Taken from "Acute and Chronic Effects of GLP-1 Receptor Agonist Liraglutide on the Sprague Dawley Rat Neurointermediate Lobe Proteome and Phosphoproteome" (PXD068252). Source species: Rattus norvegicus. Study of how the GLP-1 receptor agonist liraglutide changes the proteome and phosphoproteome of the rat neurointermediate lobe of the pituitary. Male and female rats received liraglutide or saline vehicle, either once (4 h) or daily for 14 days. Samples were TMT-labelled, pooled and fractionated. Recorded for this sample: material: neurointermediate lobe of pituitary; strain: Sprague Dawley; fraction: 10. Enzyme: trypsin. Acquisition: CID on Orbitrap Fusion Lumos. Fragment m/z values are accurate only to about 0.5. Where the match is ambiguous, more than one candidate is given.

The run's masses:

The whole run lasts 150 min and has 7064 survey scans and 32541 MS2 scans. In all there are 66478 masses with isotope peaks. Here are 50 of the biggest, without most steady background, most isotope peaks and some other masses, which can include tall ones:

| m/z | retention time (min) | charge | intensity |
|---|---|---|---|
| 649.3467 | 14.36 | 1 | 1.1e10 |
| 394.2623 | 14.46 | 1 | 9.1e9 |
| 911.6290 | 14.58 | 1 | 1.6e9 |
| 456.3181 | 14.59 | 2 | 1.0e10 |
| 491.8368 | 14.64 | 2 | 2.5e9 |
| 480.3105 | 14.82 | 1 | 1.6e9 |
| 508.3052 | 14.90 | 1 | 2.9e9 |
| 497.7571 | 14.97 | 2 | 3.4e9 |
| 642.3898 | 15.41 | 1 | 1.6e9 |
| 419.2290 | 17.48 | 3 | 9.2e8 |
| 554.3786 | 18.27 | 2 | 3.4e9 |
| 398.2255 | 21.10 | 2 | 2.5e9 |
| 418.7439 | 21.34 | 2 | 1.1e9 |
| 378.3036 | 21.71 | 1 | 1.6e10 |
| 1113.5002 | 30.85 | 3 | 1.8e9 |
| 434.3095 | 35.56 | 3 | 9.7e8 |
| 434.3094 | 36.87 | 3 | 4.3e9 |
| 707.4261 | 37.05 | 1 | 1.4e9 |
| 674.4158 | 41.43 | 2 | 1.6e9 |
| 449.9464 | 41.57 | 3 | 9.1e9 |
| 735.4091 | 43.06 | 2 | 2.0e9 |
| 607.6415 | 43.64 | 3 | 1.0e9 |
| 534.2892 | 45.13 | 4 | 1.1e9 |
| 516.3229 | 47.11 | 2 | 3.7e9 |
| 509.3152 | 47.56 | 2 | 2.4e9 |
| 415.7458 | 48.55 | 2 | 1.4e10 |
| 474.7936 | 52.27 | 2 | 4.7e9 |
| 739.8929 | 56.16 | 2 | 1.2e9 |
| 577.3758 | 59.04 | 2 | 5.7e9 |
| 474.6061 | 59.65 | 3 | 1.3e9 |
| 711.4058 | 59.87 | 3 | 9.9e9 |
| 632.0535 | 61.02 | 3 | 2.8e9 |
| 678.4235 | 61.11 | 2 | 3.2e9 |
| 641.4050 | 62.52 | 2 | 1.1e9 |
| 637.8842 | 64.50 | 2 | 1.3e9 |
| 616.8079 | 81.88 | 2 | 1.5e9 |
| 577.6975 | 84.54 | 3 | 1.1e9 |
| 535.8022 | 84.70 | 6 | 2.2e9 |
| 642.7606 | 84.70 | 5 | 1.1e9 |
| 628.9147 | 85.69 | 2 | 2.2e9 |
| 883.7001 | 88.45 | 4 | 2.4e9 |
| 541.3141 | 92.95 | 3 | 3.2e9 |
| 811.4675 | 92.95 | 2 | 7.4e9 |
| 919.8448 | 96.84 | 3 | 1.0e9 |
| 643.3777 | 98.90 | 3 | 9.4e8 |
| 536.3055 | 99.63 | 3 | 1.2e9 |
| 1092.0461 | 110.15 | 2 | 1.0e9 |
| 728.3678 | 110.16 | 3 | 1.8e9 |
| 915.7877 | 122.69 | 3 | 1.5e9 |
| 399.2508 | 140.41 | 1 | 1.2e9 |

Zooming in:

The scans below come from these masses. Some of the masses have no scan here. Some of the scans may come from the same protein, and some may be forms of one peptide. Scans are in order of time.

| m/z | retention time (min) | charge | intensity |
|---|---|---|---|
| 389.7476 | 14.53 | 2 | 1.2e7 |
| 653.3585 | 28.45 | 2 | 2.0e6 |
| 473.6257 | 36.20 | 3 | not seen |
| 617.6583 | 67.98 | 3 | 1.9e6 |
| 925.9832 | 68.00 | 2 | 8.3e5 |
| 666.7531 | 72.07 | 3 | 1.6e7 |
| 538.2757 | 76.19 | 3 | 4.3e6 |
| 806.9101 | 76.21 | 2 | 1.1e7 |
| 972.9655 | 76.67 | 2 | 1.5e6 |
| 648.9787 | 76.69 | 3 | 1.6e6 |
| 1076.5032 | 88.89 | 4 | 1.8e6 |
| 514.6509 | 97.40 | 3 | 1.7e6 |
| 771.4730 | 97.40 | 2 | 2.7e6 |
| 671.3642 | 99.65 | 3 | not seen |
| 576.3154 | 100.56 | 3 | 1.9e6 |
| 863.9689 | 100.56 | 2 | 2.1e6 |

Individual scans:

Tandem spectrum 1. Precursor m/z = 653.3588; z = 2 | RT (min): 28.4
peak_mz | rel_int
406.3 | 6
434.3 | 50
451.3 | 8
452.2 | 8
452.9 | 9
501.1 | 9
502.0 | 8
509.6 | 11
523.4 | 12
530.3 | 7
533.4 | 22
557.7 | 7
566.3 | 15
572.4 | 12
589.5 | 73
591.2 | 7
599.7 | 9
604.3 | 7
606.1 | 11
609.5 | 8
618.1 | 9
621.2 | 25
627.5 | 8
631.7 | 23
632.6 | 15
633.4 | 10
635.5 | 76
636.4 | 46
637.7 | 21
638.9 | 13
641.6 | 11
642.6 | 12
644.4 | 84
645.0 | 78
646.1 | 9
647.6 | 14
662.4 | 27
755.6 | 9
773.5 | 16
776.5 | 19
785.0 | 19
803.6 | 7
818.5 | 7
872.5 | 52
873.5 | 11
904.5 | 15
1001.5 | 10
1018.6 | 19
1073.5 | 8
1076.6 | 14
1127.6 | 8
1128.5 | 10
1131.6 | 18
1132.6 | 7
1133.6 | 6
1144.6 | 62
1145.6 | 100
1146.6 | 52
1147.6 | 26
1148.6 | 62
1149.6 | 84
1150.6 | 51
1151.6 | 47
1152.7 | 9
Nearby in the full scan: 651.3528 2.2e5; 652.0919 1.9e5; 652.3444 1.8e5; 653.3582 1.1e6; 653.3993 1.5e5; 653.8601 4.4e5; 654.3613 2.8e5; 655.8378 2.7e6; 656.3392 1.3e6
Fragment matches: 530.3 is y4, 773.5 is y6 +EN, 872.5 is y7 +V, 434.3 is b1 +[TMTpro]-E, 533.4 is b2 +V, 662.4 is b3 +E, 776.5 is b4 +N, 904.5 is b5 +Q, 1018.6 is b6 +N, 1131.6 is b7 +L, 1001.5 is b6-NH3, 406.3 is a1, 873.5 is y7 13C, 1132.6 is b7 13C
Suggested sequence: [TMTpro]-EVENQNLR
Probability: 99%
Source protein: Pyrroline-5-carboxylate reductase 3 (Pycr3, A0A8I5Y6S6)

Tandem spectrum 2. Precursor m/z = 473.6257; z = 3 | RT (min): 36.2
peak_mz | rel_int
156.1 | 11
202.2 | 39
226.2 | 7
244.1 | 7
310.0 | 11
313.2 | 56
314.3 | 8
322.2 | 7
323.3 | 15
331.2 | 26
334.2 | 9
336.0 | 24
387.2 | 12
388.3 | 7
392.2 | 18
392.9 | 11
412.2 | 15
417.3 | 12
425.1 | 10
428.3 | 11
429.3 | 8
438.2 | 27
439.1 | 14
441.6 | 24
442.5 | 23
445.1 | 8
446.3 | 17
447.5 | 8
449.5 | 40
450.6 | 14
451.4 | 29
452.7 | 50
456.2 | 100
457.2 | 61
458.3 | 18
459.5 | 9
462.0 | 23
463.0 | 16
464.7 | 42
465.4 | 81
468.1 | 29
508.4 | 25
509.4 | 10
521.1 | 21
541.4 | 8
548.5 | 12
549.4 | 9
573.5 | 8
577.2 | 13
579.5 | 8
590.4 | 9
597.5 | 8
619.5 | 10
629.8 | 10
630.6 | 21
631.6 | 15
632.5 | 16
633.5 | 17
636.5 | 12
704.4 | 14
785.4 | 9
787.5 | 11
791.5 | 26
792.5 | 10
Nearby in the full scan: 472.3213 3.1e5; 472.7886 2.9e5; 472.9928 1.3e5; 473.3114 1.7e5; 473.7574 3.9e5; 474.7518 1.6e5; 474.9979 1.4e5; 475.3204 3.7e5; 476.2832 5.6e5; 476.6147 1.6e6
Fragment matches: 451.4 is y1 +K[TMTpro], 226.2 is y1²⁺, 636.5 is y3 +QG, 541.4 is b2 +[TMTpro]-VH, 392.2 is b4²⁺ +EL, 456.2 is b5²⁺ +Q, 508.4 is y2 or y6²⁺
Suggested sequence: [TMTpro]-VHELQGK[TMTpro]
Probability: 90%
Source protein: Elongator complex protein 1 (Elp1, Q8VHU4)

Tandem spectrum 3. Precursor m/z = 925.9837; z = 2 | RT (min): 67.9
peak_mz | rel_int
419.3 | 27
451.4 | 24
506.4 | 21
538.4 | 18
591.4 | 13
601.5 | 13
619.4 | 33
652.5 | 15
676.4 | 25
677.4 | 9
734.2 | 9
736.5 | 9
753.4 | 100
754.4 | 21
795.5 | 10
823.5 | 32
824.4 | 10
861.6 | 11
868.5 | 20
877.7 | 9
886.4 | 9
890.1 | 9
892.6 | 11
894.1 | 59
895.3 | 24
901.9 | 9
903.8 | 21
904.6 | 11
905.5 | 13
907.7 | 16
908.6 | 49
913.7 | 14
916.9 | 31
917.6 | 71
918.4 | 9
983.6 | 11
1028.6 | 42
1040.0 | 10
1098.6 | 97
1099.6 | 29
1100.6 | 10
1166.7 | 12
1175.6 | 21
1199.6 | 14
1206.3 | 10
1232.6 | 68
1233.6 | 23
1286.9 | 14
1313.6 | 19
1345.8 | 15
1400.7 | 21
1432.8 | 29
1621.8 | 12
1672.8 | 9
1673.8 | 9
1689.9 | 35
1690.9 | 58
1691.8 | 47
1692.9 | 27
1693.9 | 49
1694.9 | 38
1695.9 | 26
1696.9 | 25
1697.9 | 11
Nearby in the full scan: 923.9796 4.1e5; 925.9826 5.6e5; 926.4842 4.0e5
Fragment matches: 451.4 is y1 +K[TMTpro], 538.4 is y2 +S, 652.5 is y3 +N, 753.4 is y4 +T, 868.5 is y5 +D, 1028.6 is y6 +C[Carbamidomethyl], 1175.6 is y7 +F, 1232.6 is y8 +G, 1345.8 is y9 +L, 1432.8 is y10 +S, 419.3 is b1 +[TMTpro]-N, 506.4 is b2 +S, 619.4 is b3 +L, 676.4 is b4 +G, 823.5 is b5 +F, 983.6 is b6 +C[Carbamidomethyl], 1098.6 is b7 +D, 1199.6 is b8 +T, 1313.6 is b9 +N, 1400.7 is b10 +S, 736.5 is y4-NH3, 601.5 is b3-H2O, 591.4 is a3, 795.5 is a5, 916.9 is prec-H2O²⁺, 677.4 is b4 13C, 754.4 is y4 13C, 824.4 is b5 13C, 1099.6 is b7 13C, 1233.6 is y8 13C
Suggested sequence: [TMTpro]-NSLGFC[Carbamidomethyl]DTNSK[TMTpro]
Probability: 99%
Source protein: Complement C1q subcomponent subunit A (C1qa, P31720)

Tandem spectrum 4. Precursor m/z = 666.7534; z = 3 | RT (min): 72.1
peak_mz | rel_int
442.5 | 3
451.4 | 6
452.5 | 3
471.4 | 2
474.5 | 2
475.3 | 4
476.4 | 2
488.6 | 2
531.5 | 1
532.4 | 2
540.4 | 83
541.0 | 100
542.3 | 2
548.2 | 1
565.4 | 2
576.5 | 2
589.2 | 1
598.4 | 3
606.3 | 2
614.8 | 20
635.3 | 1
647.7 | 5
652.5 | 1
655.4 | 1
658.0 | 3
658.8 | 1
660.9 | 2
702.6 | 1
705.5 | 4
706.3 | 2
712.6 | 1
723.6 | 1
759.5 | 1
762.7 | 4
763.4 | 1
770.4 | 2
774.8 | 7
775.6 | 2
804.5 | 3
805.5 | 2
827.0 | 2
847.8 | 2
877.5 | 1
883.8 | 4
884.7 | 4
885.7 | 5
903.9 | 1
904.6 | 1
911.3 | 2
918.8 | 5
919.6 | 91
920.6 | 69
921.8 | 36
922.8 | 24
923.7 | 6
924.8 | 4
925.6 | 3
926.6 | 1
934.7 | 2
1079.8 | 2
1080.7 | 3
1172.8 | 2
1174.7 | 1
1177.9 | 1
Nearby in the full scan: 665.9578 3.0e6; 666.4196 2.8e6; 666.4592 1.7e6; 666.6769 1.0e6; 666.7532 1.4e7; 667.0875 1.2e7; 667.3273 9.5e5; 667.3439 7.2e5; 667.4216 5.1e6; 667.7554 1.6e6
Fragment matches: 451.4 is y1 +K[TMTpro], 883.8 is y2 +K[TMTpro], 442.5 is y2²⁺, 1079.8 is y4 +PV, 647.7 is y6²⁺ +VD, 762.7 is y8²⁺ +TE, 475.3 is b2 +[TMTpro]-GL, 705.5 is b4 +TE, 804.5 is b5 +V, 919.6 is b6 +D, 540.4 is y4²⁺ or y9-H2O³⁺, 706.3 is b4 13C
Suggested sequence: [TMTpro]-GLTEVDPVK[TMTpro]K[TMTpro]
Probability: 99%
Source protein: Elongator complex protein 1 (Elp1, Q8VHU4)

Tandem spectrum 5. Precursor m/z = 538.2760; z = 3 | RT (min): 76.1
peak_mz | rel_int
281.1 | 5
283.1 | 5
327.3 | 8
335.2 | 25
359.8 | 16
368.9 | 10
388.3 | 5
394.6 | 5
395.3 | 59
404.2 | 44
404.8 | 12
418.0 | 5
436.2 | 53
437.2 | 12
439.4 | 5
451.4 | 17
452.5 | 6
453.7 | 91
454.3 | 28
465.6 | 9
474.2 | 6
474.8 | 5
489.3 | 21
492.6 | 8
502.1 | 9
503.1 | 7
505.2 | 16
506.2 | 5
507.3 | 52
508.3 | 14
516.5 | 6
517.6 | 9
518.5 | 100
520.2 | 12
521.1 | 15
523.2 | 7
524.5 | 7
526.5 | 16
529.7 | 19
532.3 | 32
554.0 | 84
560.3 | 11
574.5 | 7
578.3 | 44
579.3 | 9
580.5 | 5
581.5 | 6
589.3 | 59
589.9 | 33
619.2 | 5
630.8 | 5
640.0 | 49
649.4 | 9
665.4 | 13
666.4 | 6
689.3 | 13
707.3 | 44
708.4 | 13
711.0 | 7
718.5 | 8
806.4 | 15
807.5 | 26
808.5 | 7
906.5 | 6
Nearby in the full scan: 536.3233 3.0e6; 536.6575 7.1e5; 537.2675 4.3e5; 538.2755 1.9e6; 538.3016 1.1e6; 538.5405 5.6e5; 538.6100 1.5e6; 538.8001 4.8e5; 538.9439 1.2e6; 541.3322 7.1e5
Fragment matches: 335.2 is y2 +C[Carbamidomethyl]R, 436.2 is y3 +T, 507.3 is y4 +A, 578.3 is y5 +A, 707.3 is y6 +E, 806.4 is y7 +V, 439.4 is y8²⁺ +A, 619.2 is y12²⁺, 649.4 is b4, 368.9 is b5²⁺ +S, 807.5 is b6 +A, 906.5 is b7 +V, 453.7 is b7²⁺, 518.5 is b8²⁺ +E, 554.0 is b9²⁺ +A, 589.3 is b10²⁺ +A, 640.0 is b11²⁺ +T, 489.3 is y4-H2O, 560.3 is y5-H2O, 718.5 is b5-H2O, 711.0 is b12-H2O²⁺, 404.2 is b6²⁺ or y7²⁺, 532.3 is prec-H2O³⁺, 437.2 is y3 13C, 508.3 is y4 13C, 579.3 is y5 13C, 708.4 is y6 13C, 808.5 is b6 13C
Suggested sequence: [TMTpro]-AAAMSAVEAATC[Carbamidomethyl]R
Probability: 99%
Source protein: Pyrroline-5-carboxylate reductase 3 (Pycr3, A0A8I5Y6S6)

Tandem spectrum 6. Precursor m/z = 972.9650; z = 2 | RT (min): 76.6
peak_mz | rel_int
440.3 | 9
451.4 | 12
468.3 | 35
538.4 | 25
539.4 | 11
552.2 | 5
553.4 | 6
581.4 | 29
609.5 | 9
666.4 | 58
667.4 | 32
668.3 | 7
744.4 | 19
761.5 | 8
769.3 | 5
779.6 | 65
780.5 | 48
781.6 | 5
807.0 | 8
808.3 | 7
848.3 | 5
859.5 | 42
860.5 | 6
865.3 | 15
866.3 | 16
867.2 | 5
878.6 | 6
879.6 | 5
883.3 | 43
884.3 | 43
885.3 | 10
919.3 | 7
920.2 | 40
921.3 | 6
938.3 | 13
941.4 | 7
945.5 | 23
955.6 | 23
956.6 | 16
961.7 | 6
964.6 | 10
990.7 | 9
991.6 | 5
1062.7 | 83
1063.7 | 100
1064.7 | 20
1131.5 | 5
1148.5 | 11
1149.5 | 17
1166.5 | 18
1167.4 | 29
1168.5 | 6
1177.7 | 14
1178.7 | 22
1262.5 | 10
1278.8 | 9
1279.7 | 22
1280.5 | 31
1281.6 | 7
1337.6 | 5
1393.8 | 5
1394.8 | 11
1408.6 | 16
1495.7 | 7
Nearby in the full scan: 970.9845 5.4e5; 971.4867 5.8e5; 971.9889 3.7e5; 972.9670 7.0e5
Fragment matches: 451.4 is y1 +K[TMTpro], 538.4 is y2 +S, 609.5 is y3 +A, 666.4 is y4 +G, 779.6 is y5 +L, 878.6 is y6 +V, 1062.7 is y8 +PS, 1177.7 is y9 +D, 1278.8 is y10 +T, 1393.8 is y11 +D, 552.2 is b5, 883.3 is b8 +DTD, 1166.5 is b11 +PSV, 1279.7 is b12 +L, 761.5 is y5-H2O, 865.3 is b8-H2O, 1148.5 is b11-H2O, 539.4 is y2 13C, 667.4 is y4 13C
Suggested sequence: MSDSMDTDPSVLGASK[TMTpro]
Probability: 99%
Source protein: Ras-related protein Rab-3B (Rab3b, Q63941)

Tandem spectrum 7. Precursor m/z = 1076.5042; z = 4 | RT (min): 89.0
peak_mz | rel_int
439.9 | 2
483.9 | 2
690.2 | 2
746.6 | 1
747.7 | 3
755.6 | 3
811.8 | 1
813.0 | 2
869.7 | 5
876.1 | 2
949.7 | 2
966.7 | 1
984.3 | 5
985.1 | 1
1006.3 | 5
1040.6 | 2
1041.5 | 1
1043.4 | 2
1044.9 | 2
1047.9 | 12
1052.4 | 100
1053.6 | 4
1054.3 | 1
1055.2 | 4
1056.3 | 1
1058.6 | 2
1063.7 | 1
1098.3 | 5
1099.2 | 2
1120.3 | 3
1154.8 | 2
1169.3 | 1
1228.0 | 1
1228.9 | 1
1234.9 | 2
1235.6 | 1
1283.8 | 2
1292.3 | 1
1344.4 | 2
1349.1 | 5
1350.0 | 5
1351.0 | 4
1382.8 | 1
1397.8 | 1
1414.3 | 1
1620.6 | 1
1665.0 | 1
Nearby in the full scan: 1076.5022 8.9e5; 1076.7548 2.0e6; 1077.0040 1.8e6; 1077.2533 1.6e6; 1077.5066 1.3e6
Fragment matches: 755.6 is y10²⁺, 813.0 is y11²⁺ +D, 1055.2 is y15²⁺, 483.9 is b4²⁺, 690.2 is b8²⁺, 747.7 is b9²⁺ +D, 869.7 is b11²⁺ +ED, 984.3 is b13²⁺ +ND, 1040.6 is b14²⁺ +I, 1098.3 is b15²⁺ +D, 876.1 is y13-H3PO4²⁺, 1006.3 is y15-H3PO4²⁺, 1120.3 is y17-H3PO4²⁺, 1234.9 is y19-H3PO4²⁺, 1047.9 is y25-H3PO4³⁺, 1349.1 is b20-H3PO4²⁺, 1052.4 is prec-H3PO4⁴⁺
Suggested sequence: [TMTpro]-K[TMTpro]GATPAEDDEDNDIDLFGS[Phospho]DEEEEDK[TMTpro]EAAR
Probability: 85%
Source protein: Pyrroline-5-carboxylate reductase 3 (Pycr3, A0A8I5Y6S6)

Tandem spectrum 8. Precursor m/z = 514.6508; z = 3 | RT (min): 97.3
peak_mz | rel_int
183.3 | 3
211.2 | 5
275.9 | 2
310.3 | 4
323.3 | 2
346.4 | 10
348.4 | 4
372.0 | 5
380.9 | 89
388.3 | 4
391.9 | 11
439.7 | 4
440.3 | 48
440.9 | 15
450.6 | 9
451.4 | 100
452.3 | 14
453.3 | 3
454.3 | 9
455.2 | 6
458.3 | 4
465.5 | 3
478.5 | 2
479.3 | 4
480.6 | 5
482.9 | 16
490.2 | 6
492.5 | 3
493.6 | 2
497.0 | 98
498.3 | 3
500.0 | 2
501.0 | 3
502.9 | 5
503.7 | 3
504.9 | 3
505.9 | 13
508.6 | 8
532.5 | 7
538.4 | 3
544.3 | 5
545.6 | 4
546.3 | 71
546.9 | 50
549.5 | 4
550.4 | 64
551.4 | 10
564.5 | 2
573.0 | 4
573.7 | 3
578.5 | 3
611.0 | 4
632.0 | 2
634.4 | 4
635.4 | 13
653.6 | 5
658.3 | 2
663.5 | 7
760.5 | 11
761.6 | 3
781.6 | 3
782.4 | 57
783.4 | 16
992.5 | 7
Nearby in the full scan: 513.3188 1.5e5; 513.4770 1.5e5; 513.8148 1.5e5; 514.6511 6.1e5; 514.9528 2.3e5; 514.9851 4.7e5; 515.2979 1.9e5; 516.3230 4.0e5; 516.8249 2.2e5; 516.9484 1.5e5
Fragment matches: 451.4 is y1 +K[TMTpro], 550.4 is y2 +V, 663.5 is y3 +L, 760.5 is y4 +P, 380.9 is y4²⁺, 454.3 is y5²⁺ +F, 635.4 is b3 +[TMTpro]-GLC[Carbamidomethyl], 782.4 is b4 +F, 391.9 is b4²⁺, 440.3 is b5²⁺ +P, 992.5 is b6 +L, 497.0 is b6²⁺, 546.3 is b7²⁺ +V, 452.3 is y1 13C, 551.4 is y2 13C, 761.6 is y4 13C, 783.4 is b4 13C
Suggested sequence: [TMTpro]-GLC[Carbamidomethyl]FPLVK[TMTpro]
Probability: 99%
Source protein: Adenosine 3'-phospho 5'-phosphosulfate transporter 1 (Slc35b2, F7FLA1)

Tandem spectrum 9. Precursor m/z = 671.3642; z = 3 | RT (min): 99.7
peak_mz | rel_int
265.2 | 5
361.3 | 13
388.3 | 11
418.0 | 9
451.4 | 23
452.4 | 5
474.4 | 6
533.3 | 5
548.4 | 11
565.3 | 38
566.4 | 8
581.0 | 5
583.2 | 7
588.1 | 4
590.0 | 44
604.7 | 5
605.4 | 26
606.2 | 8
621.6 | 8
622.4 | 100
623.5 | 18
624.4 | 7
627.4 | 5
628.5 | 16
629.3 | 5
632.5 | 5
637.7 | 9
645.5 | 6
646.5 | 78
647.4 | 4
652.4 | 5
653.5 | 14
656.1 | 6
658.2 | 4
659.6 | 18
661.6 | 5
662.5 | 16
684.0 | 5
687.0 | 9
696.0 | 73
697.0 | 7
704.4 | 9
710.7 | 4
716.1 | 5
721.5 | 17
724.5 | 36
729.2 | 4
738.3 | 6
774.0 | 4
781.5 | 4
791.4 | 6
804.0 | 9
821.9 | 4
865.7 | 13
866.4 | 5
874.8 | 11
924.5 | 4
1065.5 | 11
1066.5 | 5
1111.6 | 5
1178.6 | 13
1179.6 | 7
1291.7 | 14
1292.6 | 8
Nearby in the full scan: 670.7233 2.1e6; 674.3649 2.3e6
Fragment matches: 451.4 is y1 +K[TMTpro], 565.3 is y2 +N, 622.4 is y3 +G, 721.5 is y4 +V, 361.3 is y4²⁺, 418.0 is y5²⁺ +L, 474.4 is y6²⁺ +I, 588.1 is y8²⁺ +QV, 874.8 is y13²⁺, 265.2 is b2 +TY, 1065.5 is b9, 533.3 is b9²⁺, 1178.6 is b10 +I, 590.0 is b10²⁺, 1291.7 is b11 +L, 646.5 is b11²⁺, 696.0 is b12²⁺ +V, 724.5 is b13²⁺ +G, 781.5 is b14²⁺ +N, 548.4 is y2-NH3, 605.4 is y3-NH3, 704.4 is y4-NH3, 865.7 is y13-H2O²⁺, 581.0 is b10-H2O²⁺, 687.0 is b12-H2O²⁺, 452.4 is y1 13C, 566.4 is y2 13C, 606.2 is y3-NH3 13C, 1066.5 is b9 13C, 1179.6 is b10 13C, 1292.6 is b11 13C
Suggested sequence: TYSWDNAQVILVGNK[TMTpro]
Probability: 95%
Next best: TYSWDNAQVLLVGNK[TMTpro] (confidence 5%)
Source protein: Ras-related protein Rab-3B (Rab3b, Q63941) (or a close relative)

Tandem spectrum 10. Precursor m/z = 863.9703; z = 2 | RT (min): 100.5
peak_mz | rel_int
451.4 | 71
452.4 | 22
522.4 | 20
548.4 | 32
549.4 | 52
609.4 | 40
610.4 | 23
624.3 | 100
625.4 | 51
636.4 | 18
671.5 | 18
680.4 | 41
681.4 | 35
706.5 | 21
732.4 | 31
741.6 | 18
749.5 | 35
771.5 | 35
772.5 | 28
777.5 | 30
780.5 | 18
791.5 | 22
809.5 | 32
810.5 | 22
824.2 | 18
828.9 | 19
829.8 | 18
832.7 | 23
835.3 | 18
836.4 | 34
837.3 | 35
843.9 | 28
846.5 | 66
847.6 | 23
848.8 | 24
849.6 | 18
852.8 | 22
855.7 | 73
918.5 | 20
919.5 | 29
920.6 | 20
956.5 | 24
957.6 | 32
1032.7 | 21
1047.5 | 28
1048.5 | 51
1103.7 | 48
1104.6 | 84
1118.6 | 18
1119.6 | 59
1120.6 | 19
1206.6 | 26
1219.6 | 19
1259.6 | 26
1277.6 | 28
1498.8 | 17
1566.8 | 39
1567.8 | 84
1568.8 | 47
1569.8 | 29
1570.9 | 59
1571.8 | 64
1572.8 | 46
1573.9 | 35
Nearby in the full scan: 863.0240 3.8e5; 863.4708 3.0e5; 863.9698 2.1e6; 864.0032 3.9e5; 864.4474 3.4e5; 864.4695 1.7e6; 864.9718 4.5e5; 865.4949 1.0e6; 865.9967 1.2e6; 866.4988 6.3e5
Fragment matches: 451.4 is y1 +K[TMTpro], 522.4 is y2 +A, 609.4 is y3 +S, 680.4 is y4 +A, 809.5 is y5 +E, 956.5 is y6 +F, 1103.7 is y7 +F, 624.3 is b3 +[TMTpro]-GFD, 771.5 is b4 +F, 918.5 is b5 +F, 1047.5 is b6 +E, 1118.6 is b7 +A, 791.5 is y5-H2O, 452.4 is y1 13C, 625.4 is b3 13C, 810.5 is y5 13C
Suggested sequence: [TMTpro]-GFDFFEASAK[TMTpro]
Probability: 99%
Source protein: Ras-related protein Rab-3B (Rab3b, Q63941)

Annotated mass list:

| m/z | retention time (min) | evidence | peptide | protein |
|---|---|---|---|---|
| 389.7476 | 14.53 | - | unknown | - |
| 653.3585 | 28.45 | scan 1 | [TMTpro]-EVENQNLR | Pycr3 |
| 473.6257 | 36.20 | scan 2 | [TMTpro]-VHELQGK[TMTpro] | Elp1 |
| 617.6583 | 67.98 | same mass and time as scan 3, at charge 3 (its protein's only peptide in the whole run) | [TMTpro]-NSLGFC[Carbamidomethyl]DTNSK[TMTpro] | C1qa (rests on one peptide) |
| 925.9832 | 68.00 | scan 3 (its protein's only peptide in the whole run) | [TMTpro]-NSLGFC[Carbamidomethyl]DTNSK[TMTpro] | C1qa (rests on one peptide) |
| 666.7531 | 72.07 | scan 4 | [TMTpro]-GLTEVDPVK[TMTpro]K[TMTpro] | Elp1 |
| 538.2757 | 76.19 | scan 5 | [TMTpro]-AAAMSAVEAATC[Carbamidomethyl]R | Pycr3 |
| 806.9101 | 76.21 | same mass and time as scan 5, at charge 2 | [TMTpro]-AAAMSAVEAATC[Carbamidomethyl]R | Pycr3 |
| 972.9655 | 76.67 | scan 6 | MSDSMDTDPSVLGASK[TMTpro] | Rab3b |
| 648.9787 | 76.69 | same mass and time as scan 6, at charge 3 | MSDSMDTDPSVLGASK[TMTpro] | Rab3b |
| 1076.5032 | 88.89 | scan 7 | [TMTpro]-K[TMTpro]GATPAEDDEDNDIDLFGS[Phospho]DEEEEDK[TMTpro]EAAR | Pycr3 |
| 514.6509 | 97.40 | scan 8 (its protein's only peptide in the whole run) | [TMTpro]-GLC[Carbamidomethyl]FPLVK[TMTpro] | Slc35b2 (rests on one peptide) |
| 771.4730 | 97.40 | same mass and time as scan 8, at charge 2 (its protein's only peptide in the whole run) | [TMTpro]-GLC[Carbamidomethyl]FPLVK[TMTpro] | Slc35b2 (rests on one peptide) |
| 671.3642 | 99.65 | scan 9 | TYSWDNAQVILVGNK[TMTpro] | Rab3b (or a close relative) |
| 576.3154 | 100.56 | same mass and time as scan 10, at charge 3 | [TMTpro]-GFDFFEASAK[TMTpro] | Rab3b |
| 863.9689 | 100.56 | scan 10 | [TMTpro]-GFDFFEASAK[TMTpro] | Rab3b |

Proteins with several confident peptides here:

- Scans 1, 5 and 7: 3 peptides of Pyrroline-5-carboxylate reductase 3 (Pycr3, A0A8I5Y6S6). These scans cover residues 252-264, 361-368 and 417-446 of its 554 residues.
- Scans 2 and 4: 2 peptides of Elongator complex protein 1 (Elp1, Q8VHU4). These scans cover residues 40-49 and 857-863 of its 1331 residues.
- Scans 6, 9 and 10: 3 peptides of Ras-related protein Rab-3B (Rab3b, Q63941). These scans cover residues 122-136, 158-167 and 187-202 of its 219 residues. 1 of the peptides could also come from a close relative.